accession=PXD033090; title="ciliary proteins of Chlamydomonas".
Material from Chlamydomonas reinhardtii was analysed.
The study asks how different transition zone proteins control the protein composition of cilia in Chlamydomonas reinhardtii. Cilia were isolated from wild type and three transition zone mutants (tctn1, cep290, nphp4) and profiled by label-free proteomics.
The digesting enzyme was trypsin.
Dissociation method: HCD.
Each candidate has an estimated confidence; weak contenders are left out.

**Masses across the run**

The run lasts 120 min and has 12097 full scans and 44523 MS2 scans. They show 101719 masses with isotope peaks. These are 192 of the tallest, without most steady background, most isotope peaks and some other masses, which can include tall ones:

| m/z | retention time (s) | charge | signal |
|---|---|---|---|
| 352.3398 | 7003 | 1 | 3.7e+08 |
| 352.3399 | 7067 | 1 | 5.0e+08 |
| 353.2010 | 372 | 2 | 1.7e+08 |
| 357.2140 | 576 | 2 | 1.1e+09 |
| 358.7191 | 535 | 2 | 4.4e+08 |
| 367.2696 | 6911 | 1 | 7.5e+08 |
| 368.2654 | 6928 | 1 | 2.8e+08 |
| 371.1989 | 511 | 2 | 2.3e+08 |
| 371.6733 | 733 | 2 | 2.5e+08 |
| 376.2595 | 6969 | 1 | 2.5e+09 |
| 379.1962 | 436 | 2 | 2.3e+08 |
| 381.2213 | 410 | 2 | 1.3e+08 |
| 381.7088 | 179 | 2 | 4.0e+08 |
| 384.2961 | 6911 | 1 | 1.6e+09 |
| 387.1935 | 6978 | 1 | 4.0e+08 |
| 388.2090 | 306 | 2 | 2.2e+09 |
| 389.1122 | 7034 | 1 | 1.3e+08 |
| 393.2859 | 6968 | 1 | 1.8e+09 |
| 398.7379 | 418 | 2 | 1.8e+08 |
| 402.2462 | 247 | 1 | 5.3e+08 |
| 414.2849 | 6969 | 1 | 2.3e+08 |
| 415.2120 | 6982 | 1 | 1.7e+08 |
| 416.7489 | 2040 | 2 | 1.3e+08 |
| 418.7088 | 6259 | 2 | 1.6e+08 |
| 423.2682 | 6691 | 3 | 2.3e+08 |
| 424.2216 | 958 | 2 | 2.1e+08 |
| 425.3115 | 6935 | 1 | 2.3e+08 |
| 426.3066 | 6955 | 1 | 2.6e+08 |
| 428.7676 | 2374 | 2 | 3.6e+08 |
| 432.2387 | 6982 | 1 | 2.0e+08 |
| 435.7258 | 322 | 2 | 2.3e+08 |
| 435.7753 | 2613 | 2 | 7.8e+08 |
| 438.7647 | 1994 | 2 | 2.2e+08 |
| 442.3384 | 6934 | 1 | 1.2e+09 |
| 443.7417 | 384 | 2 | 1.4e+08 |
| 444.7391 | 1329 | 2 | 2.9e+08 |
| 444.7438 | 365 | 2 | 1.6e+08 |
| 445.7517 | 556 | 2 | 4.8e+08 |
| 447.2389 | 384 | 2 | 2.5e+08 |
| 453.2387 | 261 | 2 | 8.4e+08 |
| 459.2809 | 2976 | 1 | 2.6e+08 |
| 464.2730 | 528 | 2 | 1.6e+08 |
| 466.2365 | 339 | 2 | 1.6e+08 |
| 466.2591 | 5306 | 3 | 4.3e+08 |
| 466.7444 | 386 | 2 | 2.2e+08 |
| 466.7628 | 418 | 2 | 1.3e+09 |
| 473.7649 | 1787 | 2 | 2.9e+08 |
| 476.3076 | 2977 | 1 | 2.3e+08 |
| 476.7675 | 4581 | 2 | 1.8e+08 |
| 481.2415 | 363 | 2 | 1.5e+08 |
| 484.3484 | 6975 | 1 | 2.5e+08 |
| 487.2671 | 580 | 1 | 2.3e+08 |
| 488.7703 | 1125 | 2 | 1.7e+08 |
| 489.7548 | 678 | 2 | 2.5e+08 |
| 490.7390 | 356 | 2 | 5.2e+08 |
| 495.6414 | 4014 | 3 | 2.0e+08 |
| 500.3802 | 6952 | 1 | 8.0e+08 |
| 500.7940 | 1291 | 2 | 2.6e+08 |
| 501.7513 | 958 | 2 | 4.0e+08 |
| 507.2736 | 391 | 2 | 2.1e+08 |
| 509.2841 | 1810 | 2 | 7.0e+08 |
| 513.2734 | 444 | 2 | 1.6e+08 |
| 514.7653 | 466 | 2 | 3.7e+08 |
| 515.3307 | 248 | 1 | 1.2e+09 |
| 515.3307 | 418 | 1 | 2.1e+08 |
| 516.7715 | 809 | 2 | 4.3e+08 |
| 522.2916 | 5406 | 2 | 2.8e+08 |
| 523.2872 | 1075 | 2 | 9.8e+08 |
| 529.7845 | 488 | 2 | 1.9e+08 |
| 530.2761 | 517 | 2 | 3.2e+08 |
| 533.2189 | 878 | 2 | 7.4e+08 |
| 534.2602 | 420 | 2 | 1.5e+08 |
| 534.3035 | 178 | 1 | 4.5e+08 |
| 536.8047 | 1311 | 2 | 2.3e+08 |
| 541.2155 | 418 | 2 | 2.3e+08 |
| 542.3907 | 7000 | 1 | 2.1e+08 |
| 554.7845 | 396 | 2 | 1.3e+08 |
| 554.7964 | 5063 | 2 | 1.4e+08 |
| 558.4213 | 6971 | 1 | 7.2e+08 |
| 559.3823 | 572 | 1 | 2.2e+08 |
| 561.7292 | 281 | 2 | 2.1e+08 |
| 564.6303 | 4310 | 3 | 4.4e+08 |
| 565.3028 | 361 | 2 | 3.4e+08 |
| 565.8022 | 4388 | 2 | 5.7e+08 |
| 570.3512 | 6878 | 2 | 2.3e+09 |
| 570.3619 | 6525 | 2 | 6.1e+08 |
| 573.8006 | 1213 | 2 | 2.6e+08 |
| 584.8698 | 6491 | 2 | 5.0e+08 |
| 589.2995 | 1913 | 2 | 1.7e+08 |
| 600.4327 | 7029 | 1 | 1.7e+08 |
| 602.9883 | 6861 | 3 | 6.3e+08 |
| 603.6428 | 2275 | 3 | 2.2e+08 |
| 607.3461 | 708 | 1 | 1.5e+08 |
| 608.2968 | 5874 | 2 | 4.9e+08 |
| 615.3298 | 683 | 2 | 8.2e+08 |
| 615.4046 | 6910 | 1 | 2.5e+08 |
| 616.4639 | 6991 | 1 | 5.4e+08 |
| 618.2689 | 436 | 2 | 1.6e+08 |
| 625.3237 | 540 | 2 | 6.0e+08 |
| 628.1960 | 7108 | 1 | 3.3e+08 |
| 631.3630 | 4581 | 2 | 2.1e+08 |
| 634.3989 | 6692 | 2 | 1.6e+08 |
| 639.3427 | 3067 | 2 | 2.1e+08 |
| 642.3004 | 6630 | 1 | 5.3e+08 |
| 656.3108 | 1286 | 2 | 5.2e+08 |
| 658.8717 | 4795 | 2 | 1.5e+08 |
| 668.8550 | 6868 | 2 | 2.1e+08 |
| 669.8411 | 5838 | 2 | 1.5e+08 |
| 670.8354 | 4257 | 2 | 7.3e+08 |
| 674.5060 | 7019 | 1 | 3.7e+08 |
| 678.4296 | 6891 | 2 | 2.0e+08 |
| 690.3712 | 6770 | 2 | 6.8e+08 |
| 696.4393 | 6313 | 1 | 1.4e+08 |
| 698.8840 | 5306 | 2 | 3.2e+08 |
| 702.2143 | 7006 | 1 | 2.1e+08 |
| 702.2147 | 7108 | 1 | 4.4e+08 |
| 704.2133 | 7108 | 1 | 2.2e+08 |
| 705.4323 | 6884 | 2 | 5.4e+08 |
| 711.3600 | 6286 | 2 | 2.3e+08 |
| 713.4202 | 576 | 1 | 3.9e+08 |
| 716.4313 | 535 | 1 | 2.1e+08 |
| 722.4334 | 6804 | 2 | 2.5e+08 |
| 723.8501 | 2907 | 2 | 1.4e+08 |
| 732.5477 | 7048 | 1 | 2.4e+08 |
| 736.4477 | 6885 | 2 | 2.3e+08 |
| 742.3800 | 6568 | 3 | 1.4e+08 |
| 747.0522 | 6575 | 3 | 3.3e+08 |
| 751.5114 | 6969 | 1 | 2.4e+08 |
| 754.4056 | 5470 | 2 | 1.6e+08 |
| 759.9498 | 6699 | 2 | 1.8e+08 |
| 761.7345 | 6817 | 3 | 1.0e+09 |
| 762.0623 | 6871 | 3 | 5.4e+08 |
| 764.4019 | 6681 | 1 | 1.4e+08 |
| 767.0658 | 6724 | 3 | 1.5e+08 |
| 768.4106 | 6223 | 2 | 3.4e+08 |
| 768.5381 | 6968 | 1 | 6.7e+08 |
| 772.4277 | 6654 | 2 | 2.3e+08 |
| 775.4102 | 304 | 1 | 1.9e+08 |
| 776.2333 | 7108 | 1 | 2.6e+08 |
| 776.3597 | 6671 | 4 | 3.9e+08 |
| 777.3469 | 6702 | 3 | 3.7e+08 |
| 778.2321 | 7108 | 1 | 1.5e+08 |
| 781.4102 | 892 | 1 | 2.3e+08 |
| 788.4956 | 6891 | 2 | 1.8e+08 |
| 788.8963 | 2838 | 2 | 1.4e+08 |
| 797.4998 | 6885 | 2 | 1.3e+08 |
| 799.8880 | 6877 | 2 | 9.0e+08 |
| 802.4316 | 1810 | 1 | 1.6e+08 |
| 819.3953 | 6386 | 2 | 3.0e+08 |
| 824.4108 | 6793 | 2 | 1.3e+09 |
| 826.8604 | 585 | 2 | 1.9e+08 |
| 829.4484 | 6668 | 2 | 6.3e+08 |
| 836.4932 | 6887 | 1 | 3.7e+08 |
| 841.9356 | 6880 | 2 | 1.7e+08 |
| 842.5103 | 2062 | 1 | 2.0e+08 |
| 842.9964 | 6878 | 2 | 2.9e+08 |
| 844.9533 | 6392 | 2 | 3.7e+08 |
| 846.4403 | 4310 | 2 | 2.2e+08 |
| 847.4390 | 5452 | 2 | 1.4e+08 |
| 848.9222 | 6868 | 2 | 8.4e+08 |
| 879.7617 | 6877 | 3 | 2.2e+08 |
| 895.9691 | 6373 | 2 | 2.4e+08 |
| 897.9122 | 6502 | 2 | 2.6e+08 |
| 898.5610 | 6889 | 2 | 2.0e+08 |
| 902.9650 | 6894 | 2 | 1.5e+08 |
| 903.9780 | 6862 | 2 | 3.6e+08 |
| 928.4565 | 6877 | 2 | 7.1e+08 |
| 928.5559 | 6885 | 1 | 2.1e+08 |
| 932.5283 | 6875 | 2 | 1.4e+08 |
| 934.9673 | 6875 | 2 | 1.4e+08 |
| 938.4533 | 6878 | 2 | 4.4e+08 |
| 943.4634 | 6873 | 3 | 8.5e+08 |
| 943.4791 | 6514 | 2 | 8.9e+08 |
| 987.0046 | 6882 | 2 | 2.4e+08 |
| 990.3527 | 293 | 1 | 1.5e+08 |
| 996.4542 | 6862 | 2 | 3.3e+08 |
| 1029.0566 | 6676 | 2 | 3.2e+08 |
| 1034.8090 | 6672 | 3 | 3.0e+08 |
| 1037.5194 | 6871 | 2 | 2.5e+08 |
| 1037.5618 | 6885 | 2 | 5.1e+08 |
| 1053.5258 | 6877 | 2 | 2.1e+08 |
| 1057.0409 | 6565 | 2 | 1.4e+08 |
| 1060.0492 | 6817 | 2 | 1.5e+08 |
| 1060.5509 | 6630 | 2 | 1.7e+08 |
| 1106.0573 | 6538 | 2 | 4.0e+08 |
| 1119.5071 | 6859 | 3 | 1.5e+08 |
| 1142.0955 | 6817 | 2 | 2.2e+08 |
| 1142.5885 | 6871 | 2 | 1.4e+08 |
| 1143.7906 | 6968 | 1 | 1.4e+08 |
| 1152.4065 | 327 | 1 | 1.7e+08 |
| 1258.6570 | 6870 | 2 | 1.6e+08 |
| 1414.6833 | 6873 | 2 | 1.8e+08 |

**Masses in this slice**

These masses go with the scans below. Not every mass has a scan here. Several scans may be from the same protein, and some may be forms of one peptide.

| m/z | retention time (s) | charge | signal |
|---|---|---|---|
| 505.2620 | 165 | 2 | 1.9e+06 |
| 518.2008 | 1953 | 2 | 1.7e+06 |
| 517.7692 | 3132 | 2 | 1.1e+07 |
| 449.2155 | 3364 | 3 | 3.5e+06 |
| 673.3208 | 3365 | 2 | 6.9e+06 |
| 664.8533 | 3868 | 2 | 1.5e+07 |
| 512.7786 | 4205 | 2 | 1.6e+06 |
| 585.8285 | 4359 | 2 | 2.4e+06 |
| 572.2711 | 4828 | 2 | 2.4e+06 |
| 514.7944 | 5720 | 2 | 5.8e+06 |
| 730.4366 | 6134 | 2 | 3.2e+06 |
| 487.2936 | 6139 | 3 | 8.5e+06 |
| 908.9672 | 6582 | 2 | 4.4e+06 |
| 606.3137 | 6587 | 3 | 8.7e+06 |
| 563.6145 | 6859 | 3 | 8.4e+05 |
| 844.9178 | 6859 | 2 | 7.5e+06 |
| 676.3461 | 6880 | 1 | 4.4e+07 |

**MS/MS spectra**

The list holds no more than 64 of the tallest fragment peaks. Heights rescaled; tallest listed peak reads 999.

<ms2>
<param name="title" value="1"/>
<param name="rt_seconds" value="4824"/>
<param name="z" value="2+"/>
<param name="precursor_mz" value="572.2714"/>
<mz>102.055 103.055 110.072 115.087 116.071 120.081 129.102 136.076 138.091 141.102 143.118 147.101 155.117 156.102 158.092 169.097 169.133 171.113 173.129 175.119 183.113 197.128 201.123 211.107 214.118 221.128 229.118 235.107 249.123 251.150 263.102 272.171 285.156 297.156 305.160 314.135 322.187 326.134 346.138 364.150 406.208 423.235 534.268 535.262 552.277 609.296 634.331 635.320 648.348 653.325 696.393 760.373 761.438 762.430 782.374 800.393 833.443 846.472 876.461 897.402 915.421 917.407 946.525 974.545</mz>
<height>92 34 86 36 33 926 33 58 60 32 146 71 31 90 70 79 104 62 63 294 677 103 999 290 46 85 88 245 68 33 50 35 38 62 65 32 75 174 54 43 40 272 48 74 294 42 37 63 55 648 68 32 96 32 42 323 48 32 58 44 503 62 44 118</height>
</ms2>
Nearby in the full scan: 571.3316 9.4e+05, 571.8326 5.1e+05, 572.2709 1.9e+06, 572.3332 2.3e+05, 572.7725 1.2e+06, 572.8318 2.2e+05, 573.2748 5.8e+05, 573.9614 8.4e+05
Putative peptide: EVDFTETFR - 99%
From: Dynein gamma chain, flagellar outer arm (ODA2, Q39575)
Assigned peaks: 102.055 is a1, 120.081 is imm F, 158.092 is y1-NH3, 175.119 is y1, 201.123 is a2, 211.107 is b2-H2O, 221.128 is internal-FT-CO, 229.118 is b2, 235.107 is internal-DF-CO, 249.123 is internal-FT, 263.102 is internal-DF, 305.160 is y2-NH3, 322.187 is y2, 326.134 is b3-H2O, 346.138 is internal-DFT-H2O, 364.150 is internal-DFT, 406.208 is y3-NH3, 423.235 is y3, 534.268 is y4-H2O, 552.277 is y4, 635.320 is y5-H2O, 653.325 is y5, 800.393 is y6, 897.402 is y7-H2O, 915.421 is y7

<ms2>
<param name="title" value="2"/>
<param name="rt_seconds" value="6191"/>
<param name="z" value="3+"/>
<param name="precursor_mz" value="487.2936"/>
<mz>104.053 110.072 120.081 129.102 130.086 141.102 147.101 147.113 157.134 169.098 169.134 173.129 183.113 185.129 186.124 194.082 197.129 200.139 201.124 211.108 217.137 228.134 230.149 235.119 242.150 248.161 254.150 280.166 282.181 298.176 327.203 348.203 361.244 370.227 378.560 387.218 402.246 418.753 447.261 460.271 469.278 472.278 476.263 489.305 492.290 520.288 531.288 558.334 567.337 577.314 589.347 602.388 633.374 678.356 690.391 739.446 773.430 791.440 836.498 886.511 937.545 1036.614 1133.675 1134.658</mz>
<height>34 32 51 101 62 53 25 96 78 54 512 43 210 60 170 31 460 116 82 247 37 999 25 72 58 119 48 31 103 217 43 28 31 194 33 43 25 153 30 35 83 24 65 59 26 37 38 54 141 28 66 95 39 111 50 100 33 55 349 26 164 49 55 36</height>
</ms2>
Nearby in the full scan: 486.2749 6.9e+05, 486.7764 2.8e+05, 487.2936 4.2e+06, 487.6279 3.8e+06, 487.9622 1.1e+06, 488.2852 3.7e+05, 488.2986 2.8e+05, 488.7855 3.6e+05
Putative peptide: LNVPVTPHLQITK - 99%
From: Dynein gamma chain, flagellar outer arm (ODA2, Q39575)
Assigned peaks: 110.072 is imm H, 129.102 is y1-H2O, 130.086 is y1-NH3, 147.113 is y1, 169.134 is internal-VP-CO, 173.129 is internal-VT-CO, 183.113 is internal-VT-H2O, 197.129 is internal-VP, 200.139 is a2, 201.124 is internal-VT, 211.108 is b2-NH3, 228.134 is b2, 230.149 is y2-H2O, 235.119 is internal-PH, 242.150 is internal-LQ, 248.161 is y2, 280.166 is internal-PVT-H2O, 298.176 is internal-PVT, 327.203 is b3, 348.203 is internal-PHL, 361.244 is y3, 370.227 is y6(2+), 378.560 is y10(3+), 418.753 is y7(2+), 460.271 is y8-H2O(2+), 469.278 is y8(2+), 472.278 is y4-NH3, 476.263 is internal-PHLQ, 489.305 is y4, 492.290 is internal-HLQI, 558.334 is y10-H2O(2+), 567.337 is y10(2+), 589.347 is internal-PHLQI, 602.388 is y5, 690.391 is internal-PHLQIT, 739.446 is y6, 836.498 is y7, 937.545 is y8, 1036.614 is y9, 1133.675 is y10

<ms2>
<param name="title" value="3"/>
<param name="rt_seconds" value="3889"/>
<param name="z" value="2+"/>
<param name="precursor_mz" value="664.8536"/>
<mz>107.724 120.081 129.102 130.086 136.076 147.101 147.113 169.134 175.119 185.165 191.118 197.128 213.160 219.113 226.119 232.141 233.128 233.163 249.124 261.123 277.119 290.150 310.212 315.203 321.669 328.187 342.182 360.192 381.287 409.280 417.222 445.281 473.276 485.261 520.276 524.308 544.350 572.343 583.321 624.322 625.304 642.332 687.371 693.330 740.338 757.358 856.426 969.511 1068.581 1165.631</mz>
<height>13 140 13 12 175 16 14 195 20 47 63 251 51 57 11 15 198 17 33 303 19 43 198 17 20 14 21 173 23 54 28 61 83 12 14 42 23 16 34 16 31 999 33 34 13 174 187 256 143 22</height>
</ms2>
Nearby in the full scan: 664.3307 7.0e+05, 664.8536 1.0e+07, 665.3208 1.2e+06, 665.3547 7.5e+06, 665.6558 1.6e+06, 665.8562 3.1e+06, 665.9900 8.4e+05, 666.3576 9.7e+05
Putative peptide: YPVLVDPQGQGR - 99%
From: Dynein gamma chain, flagellar outer arm (ODA2, Q39575)
Assigned peaks: 136.076 is imm Y, 169.134 is internal-PV-CO, 175.119 is y1, 185.165 is internal-VL-CO, 197.128 is internal-PV, 213.160 is internal-VL, 226.119 is internal-PQ, 232.141 is y2, 233.128 is a2, 261.123 is b2, 310.212 is internal-PVL, 321.669 is y6(2+), 328.187 is internal-LVD, 342.182 is b3-H2O, 360.192 is b3, 409.280 is internal-PVLV, 417.222 is y4, 445.281 is a4, 473.276 is b4, 485.261 is y9(2+), 524.308 is internal-PVLVD, 544.350 is a5, 572.343 is b5, 583.321 is y11(2+), 625.304 is y6-NH3, 642.332 is y6, 687.371 is b6, 740.338 is y7-NH3, 757.358 is y7, 856.426 is y8, 969.511 is b9, 1068.581 is y10, 1165.631 is y11

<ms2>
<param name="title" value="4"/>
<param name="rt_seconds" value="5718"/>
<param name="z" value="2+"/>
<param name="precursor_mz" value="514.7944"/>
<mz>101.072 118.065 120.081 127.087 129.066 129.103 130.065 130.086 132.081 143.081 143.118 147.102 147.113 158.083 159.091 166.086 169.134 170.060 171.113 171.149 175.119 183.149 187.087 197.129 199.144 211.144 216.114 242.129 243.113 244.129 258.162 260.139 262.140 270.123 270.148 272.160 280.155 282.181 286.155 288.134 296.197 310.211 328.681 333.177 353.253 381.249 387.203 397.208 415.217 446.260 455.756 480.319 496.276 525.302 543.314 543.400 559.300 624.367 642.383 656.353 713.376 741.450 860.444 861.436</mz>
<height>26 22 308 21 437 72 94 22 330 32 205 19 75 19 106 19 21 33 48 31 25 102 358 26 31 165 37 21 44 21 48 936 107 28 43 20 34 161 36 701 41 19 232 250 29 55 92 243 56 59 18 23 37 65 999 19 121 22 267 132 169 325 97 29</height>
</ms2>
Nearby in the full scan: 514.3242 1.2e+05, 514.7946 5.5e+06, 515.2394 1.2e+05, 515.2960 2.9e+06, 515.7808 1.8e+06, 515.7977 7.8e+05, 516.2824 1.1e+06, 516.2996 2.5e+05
Putative peptide: TWVVPLADK - 99%
From: Dynein gamma chain, flagellar outer arm (ODA2, Q39575)
Assigned peaks: 129.103 is y1-H2O, 130.086 is y1-NH3, 147.113 is y1, 159.091 is imm W, 169.134 is internal-VP-CO, 171.149 is internal-VV-CO, 183.149 is internal-PL-CO, 197.129 is internal-VP, 199.144 is internal-VV, 211.144 is internal-PL, 244.129 is y2-H2O, 258.162 is internal-WV-CO, 260.139 is a2, 262.140 is y2, 270.123 is b2-H2O, 272.160 is y5(2+), 282.181 is internal-PLA, 286.155 is internal-WV, 288.134 is b2, 296.197 is internal-VVP, 310.211 is internal-VPL, 333.177 is y3, 381.249 is internal-VPLA, 387.203 is b3, 397.208 is internal-PLAD, 446.260 is y4, 455.756 is y8-NH3(2+), 525.302 is y5-H2O, 543.314 is y5, 624.367 is y6-H2O, 642.383 is y6, 741.450 is y7

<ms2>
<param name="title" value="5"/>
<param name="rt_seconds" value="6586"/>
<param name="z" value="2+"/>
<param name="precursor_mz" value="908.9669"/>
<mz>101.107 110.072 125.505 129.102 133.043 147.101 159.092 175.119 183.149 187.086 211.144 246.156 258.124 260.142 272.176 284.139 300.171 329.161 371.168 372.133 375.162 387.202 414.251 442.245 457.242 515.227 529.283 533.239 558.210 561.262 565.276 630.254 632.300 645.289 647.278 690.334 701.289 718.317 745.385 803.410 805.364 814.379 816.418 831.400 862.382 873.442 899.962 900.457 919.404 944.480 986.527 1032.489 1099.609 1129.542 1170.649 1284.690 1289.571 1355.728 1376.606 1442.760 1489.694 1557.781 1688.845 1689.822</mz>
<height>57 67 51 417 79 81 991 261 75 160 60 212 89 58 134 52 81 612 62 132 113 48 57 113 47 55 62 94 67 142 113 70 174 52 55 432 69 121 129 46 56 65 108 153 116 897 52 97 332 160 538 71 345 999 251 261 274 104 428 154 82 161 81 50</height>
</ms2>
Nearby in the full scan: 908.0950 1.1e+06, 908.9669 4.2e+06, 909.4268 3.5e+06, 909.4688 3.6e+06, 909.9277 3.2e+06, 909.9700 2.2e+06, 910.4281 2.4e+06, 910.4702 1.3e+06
Putative peptide: KMDSANALIGALAGEEAR - 99%
From: Dynein gamma chain, flagellar outer arm (ODA2, Q39575)
Assigned peaks: 101.107 is a1, 175.119 is y1, 246.156 is y2, 260.142 is b2, 515.227 is b5-H2O, 533.239 is b5, 561.262 is y5, 630.254 is b6-NH3, 632.300 is y6, 647.278 is b6, 701.289 is b7-NH3, 718.317 is b7, 745.385 is y7, 803.410 is a8, 814.379 is b8-NH3, 816.418 is y8, 831.400 is b8, 873.442 is y9, 899.962 is parent-H2O(2+), 900.457 is parent-NH3(2+), 944.480 is b9, 986.527 is y10, 1099.609 is y11, 1170.649 is y12, 1284.690 is y13, 1355.728 is y14, 1442.760 is y15, 1557.781 is y16
Another precursor seems to contribute: AAWLSC(+57.02)PLGGDGGGAC(+57.02)LR (2+), giving 329.161 is b3, 442.245 is b4, 690.334 is y7, 805.364 is y8, 862.382 is y9, 919.404 is y10, 1032.489 is y11, 1129.542 is y12, 1289.571 is y13, 1376.606 is y14, 1489.694 is y15

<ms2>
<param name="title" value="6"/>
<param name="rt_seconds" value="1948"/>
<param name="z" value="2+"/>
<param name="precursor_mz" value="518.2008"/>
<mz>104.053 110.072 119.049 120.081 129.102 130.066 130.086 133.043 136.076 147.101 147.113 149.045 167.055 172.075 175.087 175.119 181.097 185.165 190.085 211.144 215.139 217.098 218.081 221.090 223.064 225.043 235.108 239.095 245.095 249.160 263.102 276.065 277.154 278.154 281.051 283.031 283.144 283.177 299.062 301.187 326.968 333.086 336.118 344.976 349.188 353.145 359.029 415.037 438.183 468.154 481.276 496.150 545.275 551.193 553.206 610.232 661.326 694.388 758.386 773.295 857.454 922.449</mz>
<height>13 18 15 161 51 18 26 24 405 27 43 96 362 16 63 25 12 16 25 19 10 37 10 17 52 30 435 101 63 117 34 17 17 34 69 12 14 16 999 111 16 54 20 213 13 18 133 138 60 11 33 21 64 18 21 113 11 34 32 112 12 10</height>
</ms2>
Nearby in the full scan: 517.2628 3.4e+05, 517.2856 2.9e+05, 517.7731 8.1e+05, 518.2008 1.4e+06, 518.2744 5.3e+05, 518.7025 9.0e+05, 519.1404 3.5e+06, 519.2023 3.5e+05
Putative peptide: DFYGDC(+57.02)MK - 99%
From: Dynein gamma chain, flagellar outer arm (ODA2, Q39575)
Assigned peaks: 104.053 is imm M, 120.081 is imm F, 129.102 is y1-H2O, 130.086 is y1-NH3, 133.043 is imm C(cam), 136.076 is imm Y, 147.113 is y1, 235.108 is a2, 245.095 is b2-H2O, 263.102 is b2, 278.154 is y2, 333.086 is internal-GDC(+57.02), 336.118 is internal-YGD, 438.183 is y3, 496.150 is internal-YGDC(+57.02), 553.206 is y4, 610.232 is y5, 773.295 is y6

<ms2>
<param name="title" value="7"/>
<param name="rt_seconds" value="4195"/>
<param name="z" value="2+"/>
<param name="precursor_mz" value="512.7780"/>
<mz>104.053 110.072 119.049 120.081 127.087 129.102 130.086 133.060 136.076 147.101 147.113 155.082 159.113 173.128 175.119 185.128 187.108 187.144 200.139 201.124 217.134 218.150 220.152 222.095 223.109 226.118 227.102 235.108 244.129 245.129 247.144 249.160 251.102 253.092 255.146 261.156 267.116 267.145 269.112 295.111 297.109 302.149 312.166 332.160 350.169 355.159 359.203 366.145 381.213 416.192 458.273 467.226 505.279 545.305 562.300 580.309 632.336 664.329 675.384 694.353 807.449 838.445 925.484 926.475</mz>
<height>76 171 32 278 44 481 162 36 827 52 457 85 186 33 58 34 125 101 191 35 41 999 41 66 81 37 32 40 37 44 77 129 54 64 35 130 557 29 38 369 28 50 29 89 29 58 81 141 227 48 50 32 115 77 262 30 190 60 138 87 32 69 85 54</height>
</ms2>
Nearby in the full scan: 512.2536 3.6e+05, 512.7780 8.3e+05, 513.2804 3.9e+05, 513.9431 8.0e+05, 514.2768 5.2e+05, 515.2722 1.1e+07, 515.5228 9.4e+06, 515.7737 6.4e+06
Putative peptide: VSYLGPFNK - 99%
From: Dynein gamma chain, flagellar outer arm (ODA2, Q39575)
Assigned peaks: 120.081 is imm F, 129.102 is y1-H2O, 130.086 is y1-NH3, 136.076 is imm Y, 147.113 is y1, 159.113 is a2, 187.108 is b2, 244.129 is y2-NH3, 261.156 is y2, 302.149 is internal-GPF, 332.160 is b3-H2O, 350.169 is b3, 416.192 is internal-GPFN, 505.279 is y4, 562.300 is y5, 675.384 is y6, 838.445 is y7, 925.484 is y8

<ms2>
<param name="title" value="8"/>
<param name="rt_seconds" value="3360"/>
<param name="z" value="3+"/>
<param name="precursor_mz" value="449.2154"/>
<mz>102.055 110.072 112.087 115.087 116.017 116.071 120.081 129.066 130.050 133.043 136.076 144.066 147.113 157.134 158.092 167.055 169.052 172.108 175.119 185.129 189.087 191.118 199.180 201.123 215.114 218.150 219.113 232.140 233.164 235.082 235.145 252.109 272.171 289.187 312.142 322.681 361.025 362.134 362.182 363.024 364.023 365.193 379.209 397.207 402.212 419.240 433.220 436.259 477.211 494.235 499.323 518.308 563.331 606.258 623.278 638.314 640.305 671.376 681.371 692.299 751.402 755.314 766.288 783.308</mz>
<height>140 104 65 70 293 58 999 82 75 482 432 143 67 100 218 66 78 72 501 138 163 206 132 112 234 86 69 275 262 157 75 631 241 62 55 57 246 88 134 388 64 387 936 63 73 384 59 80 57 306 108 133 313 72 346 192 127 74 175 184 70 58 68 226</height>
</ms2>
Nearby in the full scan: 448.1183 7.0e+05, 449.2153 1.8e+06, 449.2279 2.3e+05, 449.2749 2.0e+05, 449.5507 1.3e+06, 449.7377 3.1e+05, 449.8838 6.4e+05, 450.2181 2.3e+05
Putative peptide: NHLEEC(+57.02)LAFGR - 99%
From: Dynein gamma chain, flagellar outer arm (ODA2, Q39575)
Assigned peaks: 102.055 is imm E, 110.072 is imm H, 112.087 is imm R-NH3, 120.081 is imm F, 133.043 is imm C(cam), 157.134 is internal-LA-CO, 158.092 is y1-NH3, 175.119 is y1, 185.129 is internal-LA, 191.118 is internal-AF-CO, 215.114 is y2-NH3, 219.113 is internal-AF, 232.140 is y2, 235.082 is b2-NH3, 252.109 is b2, 312.142 is b5(2+), 362.182 is y6(2+), 365.193 is b3, 379.209 is y3, 433.220 is y4-NH3, 477.211 is b4-NH3, 494.235 is b4, 563.331 is y5, 606.258 is b5-NH3, 623.278 is b5, 755.314 is a6, 766.288 is b6-NH3, 783.308 is b6

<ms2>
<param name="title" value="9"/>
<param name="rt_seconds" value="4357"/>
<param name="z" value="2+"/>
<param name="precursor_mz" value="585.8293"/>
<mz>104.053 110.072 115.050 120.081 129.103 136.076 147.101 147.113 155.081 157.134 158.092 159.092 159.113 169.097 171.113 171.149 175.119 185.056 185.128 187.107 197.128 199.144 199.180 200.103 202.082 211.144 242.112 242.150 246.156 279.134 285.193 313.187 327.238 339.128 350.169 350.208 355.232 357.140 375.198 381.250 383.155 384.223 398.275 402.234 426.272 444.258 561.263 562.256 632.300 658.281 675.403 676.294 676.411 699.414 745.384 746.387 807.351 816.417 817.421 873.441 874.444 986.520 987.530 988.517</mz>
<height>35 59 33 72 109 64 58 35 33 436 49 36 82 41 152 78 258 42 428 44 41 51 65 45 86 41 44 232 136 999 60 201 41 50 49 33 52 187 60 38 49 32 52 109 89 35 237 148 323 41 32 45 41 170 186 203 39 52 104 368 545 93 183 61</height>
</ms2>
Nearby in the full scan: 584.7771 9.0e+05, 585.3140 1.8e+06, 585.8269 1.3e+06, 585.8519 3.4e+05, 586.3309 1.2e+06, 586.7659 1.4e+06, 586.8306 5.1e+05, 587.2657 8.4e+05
Relative to scan 5, the neutral mass is about 646.28 Da lighter. Recurring here: that scan's y1, y2, y5, y6, y7, y8, y9 and y10. Moved by the same mass: that scan's b8 to 185.128 (b2 here).
Putative peptide: ALIGALAGEEAR - 99%
From: Dynein gamma chain, flagellar outer arm (ODA2, Q39575)
Assigned peaks: 157.134 is a2, 158.092 is y1-NH3, 175.119 is y1, 185.128 is b2, 242.150 is internal-IGA, 246.156 is y2, 313.187 is internal-GALA, 327.238 is a4, 355.232 is b4, 375.198 is y3, 398.275 is a5, 426.272 is b5, 561.263 is y5, 632.300 is y6, 745.384 is y7, 816.417 is y8, 873.441 is y9, 986.520 is y10

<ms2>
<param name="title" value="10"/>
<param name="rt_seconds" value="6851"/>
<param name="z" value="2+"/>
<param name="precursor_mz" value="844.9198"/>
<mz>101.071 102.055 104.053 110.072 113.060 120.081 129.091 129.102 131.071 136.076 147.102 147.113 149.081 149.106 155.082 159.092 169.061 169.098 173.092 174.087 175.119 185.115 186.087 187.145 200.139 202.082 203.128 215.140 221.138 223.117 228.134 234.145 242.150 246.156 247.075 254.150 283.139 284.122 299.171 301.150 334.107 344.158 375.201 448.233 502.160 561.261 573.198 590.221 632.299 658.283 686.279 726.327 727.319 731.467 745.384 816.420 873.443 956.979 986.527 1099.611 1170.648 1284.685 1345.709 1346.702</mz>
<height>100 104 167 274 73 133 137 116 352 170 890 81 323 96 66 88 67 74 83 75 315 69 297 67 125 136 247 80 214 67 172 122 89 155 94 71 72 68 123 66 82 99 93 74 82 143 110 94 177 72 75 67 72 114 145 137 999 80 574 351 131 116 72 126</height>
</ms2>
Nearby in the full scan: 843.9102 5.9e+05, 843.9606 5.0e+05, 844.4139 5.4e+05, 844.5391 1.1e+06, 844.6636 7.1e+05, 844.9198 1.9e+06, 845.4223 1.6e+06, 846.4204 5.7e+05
Relative to scan 5, this peptide measures about 128.09 Da lighter. The peaks in common include scan 5's y6, y7, y8, y9, y10, y11, y12 and y13. Shifted by that mass: that scan's b7 to 590.221 (b6 here).
Putative peptide: MDSANALIGALAGEEAR - 99%
From: Dynein gamma chain, flagellar outer arm (ODA2, Q39575)
Assigned peaks: 102.055 is imm E, 104.053 is imm M, 175.119 is y1, 242.150 is internal-IGA, 246.156 is y2, 247.075 is b2, 299.171 is internal-NAL, 334.107 is b3, 344.158 is internal-SANA, 375.201 is y3, 502.160 is b5-NH3, 561.261 is y5, 573.198 is b6-NH3, 590.221 is b6, 632.299 is y6, 686.279 is b7-NH3, 745.384 is y7, 816.420 is y8, 873.443 is y9, 986.527 is y10, 1099.611 is y11, 1170.648 is y12, 1284.685 is y13

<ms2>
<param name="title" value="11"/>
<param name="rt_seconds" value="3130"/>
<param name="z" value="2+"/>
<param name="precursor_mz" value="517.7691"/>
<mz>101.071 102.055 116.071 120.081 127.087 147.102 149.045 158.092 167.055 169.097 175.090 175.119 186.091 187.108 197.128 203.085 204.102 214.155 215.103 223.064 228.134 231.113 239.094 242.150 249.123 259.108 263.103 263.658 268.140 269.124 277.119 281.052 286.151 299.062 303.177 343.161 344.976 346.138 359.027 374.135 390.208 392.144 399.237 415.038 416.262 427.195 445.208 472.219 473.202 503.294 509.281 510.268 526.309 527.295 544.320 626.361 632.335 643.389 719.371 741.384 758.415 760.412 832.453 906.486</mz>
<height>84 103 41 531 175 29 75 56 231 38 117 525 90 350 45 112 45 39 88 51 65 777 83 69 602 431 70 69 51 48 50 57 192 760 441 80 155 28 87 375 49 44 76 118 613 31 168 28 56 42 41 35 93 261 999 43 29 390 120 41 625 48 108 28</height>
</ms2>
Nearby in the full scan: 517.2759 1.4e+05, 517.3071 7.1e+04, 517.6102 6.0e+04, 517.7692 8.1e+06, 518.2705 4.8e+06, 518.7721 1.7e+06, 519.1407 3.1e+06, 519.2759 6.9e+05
Putative peptide: EFDVQIQR - 99%
From: Dynein gamma chain, flagellar outer arm (ODA2, Q39575)
Assigned peaks: 101.071 is imm Q, 102.055 is a1, 120.081 is imm F, 158.092 is y1-NH3, 175.119 is y1, 187.108 is internal-DV-CO, 214.155 is internal-QI-CO, 215.103 is internal-DV, 228.134 is internal-VQ, 242.150 is internal-QI, 249.123 is a2, 259.108 is b2-H2O, 263.103 is internal-FD, 277.119 is b2, 286.151 is y2-NH3, 303.177 is y2, 343.161 is internal-DVQ, 374.135 is b3-H2O, 392.144 is b3, 399.237 is y3-NH3, 416.262 is y3, 473.202 is b4-H2O, 526.309 is y4-H2O, 527.295 is y4-NH3, 544.320 is y4, 626.361 is y5-NH3, 643.389 is y5, 741.384 is y6-NH3, 758.415 is y6

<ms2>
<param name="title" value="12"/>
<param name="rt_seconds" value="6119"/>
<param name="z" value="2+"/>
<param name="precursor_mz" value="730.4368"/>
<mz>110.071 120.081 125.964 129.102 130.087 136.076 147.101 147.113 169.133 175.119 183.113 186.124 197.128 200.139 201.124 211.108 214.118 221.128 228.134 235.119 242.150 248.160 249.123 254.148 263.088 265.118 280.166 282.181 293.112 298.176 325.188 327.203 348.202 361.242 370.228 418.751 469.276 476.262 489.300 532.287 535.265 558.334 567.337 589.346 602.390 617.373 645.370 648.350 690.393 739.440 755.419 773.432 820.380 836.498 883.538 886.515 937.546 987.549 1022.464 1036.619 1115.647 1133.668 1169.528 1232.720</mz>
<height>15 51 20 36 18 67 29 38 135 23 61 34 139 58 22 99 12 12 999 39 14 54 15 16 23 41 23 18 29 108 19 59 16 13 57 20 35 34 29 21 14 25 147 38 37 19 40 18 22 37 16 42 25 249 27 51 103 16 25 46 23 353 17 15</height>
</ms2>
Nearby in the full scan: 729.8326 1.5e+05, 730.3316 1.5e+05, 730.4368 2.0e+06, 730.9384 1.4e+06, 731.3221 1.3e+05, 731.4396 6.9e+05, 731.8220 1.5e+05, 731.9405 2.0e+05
The same neutral mass as scan 2, at another charge. Recurring here: scan 2's y6(2+), y7, y7(2+), y8, y8(2+), y9, y10 and y10(2+).
Putative peptide: LNVPVTPHLQITK - 99%
From: Dynein gamma chain, flagellar outer arm (ODA2, Q39575)
Assigned peaks: 110.071 is imm H, 129.102 is y1-H2O, 130.087 is y1-NH3, 147.113 is y1, 169.133 is internal-VP-CO, 183.113 is internal-VT-H2O, 186.124 is internal-NV-CO, 197.128 is internal-VP, 200.139 is a2, 201.124 is internal-VT, 211.108 is b2-NH3, 214.118 is internal-NV, 228.134 is b2, 235.119 is internal-PH, 242.150 is internal-LQ, 248.160 is y2, 280.166 is internal-PVT-H2O, 298.176 is internal-PVT, 327.203 is b3, 348.202 is internal-PHL, 361.242 is y3, 370.228 is y6(2+), 418.751 is y7(2+), 469.276 is y8(2+), 476.262 is internal-PHLQ, 489.300 is y4, 532.287 is internal-PVTPH, 558.334 is y10-H2O(2+), 567.337 is y10(2+), 589.346 is internal-PHLQI, 602.390 is y5, 645.370 is internal-PVTPHL, 690.393 is internal-PHLQIT, 739.440 is y6, 836.498 is y7, 937.546 is y8, 1036.619 is y9, 1115.647 is y10-H2O, 1133.668 is y10

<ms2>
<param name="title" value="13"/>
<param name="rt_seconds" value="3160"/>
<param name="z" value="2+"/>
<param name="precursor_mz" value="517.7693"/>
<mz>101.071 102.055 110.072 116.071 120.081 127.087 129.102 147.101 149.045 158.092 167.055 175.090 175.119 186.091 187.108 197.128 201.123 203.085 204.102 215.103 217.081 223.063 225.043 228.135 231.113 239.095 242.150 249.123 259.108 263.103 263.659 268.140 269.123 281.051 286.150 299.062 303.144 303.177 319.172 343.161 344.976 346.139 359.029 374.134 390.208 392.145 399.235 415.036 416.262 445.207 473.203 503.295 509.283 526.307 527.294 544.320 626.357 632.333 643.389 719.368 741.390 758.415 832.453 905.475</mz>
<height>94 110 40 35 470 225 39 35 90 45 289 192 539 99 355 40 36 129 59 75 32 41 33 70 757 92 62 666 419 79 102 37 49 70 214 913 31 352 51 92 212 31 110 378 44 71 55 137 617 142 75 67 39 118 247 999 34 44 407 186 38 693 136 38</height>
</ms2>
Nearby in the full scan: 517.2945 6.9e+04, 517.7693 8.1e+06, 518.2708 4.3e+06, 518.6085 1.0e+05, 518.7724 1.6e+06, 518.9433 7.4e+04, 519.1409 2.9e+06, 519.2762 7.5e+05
Same precursor as scan 11. Shared peaks include that scan's b3, y1, y2, y3, y4, y5 and y6.
Putative peptide: EFDVQIQR - 99%
From: Dynein gamma chain, flagellar outer arm (ODA2, Q39575)
Assigned peaks: 101.071 is imm Q, 102.055 is a1, 120.081 is imm F, 158.092 is y1-NH3, 175.119 is y1, 187.108 is internal-DV-CO, 215.103 is internal-DV, 228.135 is internal-VQ, 242.150 is internal-QI, 249.123 is a2, 259.108 is b2-H2O, 263.103 is internal-FD, 286.150 is y2-NH3, 303.177 is y2, 343.161 is internal-DVQ, 374.134 is b3-H2O, 392.145 is b3, 399.235 is y3-NH3, 416.262 is y3, 473.203 is b4-H2O, 526.307 is y4-H2O, 527.294 is y4-NH3, 544.320 is y4, 626.357 is y5-NH3, 643.389 is y5, 741.390 is y6-NH3, 758.415 is y6

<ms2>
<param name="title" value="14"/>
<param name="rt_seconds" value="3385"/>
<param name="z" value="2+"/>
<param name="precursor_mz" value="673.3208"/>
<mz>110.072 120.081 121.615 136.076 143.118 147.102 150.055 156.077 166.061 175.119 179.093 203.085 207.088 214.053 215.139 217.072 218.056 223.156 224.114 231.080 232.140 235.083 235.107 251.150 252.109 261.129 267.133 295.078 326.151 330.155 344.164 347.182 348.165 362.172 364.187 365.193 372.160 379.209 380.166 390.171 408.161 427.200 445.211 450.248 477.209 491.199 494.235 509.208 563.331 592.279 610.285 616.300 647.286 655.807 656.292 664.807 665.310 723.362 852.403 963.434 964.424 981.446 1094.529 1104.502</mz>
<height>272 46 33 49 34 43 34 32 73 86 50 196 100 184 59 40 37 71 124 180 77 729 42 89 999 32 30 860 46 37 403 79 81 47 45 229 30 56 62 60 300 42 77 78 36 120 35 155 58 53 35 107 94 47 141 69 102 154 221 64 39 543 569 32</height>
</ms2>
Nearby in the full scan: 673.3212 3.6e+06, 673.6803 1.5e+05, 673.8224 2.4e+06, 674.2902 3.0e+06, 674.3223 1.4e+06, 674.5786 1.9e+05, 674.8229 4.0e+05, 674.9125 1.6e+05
The same neutral mass as scan 8, at another charge and at about the same time. Shared peaks include that scan's b2, b3, b4, y1, y2, y3 and y5.
Putative peptide: NHLEEC(+57.02)LAFGR - 99%
From: Dynein gamma chain, flagellar outer arm (ODA2, Q39575)
Assigned peaks: 110.072 is imm H, 120.081 is imm F, 175.119 is y1, 223.156 is internal-HL-CO, 224.114 is a2, 232.140 is y2, 235.083 is b2-NH3, 251.150 is internal-HL, 252.109 is b2, 347.182 is b3-H2O, 348.165 is b3-NH3, 365.193 is b3, 379.209 is y3, 450.248 is y4, 477.209 is b4-NH3, 494.235 is b4, 563.331 is y5, 616.300 is y10(2+), 664.807 is parent-NH3(2+), 665.310 is parent-NH3(2+) M+1, 723.362 is y6, 852.403 is y7, 963.434 is y8-H2O, 964.424 is y8-NH3, 981.446 is y8, 1094.529 is y9

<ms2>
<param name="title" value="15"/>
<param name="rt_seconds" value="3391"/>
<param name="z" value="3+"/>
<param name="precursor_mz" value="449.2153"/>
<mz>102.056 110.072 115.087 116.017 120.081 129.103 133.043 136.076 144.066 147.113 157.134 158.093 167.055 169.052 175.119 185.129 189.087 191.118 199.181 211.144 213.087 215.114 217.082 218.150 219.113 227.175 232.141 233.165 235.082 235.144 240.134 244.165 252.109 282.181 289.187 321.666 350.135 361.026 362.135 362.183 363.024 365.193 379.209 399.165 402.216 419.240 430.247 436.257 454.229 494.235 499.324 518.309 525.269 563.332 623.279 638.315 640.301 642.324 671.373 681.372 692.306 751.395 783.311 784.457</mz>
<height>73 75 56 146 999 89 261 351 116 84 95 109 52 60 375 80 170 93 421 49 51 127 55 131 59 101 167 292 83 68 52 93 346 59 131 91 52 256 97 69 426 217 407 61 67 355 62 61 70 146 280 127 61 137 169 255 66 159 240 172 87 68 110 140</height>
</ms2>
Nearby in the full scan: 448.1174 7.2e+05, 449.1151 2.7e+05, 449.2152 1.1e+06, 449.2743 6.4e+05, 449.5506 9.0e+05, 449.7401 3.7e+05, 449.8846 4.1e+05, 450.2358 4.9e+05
Same precursor as scan 8. Recurring here: scan 8's b4, b5, b6, y1, y2, y3, y5 and y6(2+).
Putative peptide: NHLEEC(+57.02)LAFGR - 99%
From: Dynein gamma chain, flagellar outer arm (ODA2, Q39575)
Assigned peaks: 102.056 is imm E, 110.072 is imm H, 120.081 is imm F, 133.043 is imm C(cam), 158.093 is y1-NH3, 175.119 is y1, 215.114 is y2-NH3, 232.141 is y2, 235.082 is b2-NH3, 252.109 is b2, 362.183 is y6(2+), 365.193 is b3, 379.209 is y3, 494.235 is b4, 563.332 is y5, 623.279 is b5, 783.311 is b6

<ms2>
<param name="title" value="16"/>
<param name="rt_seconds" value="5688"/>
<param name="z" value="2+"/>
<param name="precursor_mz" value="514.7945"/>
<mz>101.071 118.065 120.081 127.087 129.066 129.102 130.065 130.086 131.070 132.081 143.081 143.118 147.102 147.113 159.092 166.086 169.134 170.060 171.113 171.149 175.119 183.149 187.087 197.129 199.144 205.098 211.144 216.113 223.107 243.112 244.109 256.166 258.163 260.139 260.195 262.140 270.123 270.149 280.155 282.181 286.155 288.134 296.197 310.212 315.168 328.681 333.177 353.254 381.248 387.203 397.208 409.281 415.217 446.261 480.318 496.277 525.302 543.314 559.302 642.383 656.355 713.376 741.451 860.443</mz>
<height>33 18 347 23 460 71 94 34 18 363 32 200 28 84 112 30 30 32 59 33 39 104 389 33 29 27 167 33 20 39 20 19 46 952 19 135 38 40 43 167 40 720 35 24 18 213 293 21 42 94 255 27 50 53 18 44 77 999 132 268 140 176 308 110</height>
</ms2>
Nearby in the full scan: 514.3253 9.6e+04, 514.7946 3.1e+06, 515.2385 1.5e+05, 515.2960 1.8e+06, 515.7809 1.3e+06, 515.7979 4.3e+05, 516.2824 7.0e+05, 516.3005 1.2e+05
Same precursor as scan 4. The peaks in common include that scan's b3, y1, y2, y3, y4, y5, y6 and y7.
Putative peptide: TWVVPLADK - 99%
From: Dynein gamma chain, flagellar outer arm (ODA2, Q39575)
Assigned peaks: 129.102 is y1-H2O, 130.086 is y1-NH3, 147.113 is y1, 159.092 is imm W, 169.134 is internal-VP-CO, 171.149 is internal-VV-CO, 183.149 is internal-PL-CO, 197.129 is internal-VP, 199.144 is internal-VV, 211.144 is internal-PL, 258.163 is internal-WV-CO, 260.139 is a2, 262.140 is y2, 270.123 is b2-H2O, 282.181 is internal-PLA, 286.155 is internal-WV, 288.134 is b2, 296.197 is internal-VVP, 310.212 is internal-VPL, 315.168 is y3-H2O, 333.177 is y3, 381.248 is internal-VPLA, 387.203 is b3, 397.208 is internal-PLAD, 409.281 is internal-VVPL, 446.261 is y4, 525.302 is y5-H2O, 543.314 is y5, 642.383 is y6, 741.451 is y7

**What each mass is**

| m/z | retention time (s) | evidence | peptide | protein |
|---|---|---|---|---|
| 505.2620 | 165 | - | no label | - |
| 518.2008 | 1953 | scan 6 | DFYGDC(+57.02)MK | ODA2 |
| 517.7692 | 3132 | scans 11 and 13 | EFDVQIQR | ODA2 |
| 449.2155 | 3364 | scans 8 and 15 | NHLEEC(+57.02)LAFGR | ODA2 |
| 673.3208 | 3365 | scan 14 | NHLEEC(+57.02)LAFGR | ODA2 |
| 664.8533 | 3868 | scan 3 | YPVLVDPQGQGR | ODA2 |
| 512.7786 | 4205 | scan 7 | VSYLGPFNK | ODA2 |
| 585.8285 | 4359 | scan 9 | ALIGALAGEEAR | ODA2 |
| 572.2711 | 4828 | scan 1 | EVDFTETFR | ODA2 |
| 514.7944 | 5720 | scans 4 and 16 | TWVVPLADK | ODA2 |
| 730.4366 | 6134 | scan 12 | LNVPVTPHLQITK | ODA2 |
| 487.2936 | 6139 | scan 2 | LNVPVTPHLQITK | ODA2 |
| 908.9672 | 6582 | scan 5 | KMDSANALIGALAGEEAR | ODA2 |
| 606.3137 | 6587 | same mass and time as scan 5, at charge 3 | KMDSANALIGALAGEEAR | ODA2 |
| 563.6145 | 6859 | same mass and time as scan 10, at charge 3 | MDSANALIGALAGEEAR | ODA2 |
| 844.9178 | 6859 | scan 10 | MDSANALIGALAGEEAR | ODA2 |
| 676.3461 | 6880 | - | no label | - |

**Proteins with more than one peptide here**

- Scans 1, 2, 3, 4, 5, 6, 7, 8, 9, 10, 11, 12, 13, 14, 15 and 16: 11 peptides of Dynein gamma chain, flagellar outer arm (ODA2, Q39575). These scans cover residues 3329-3346, 3353-3360, 3372-3380, 3390-3410, 3445-3456, 3480-3490 and 3519-3536 of its 4485 residues.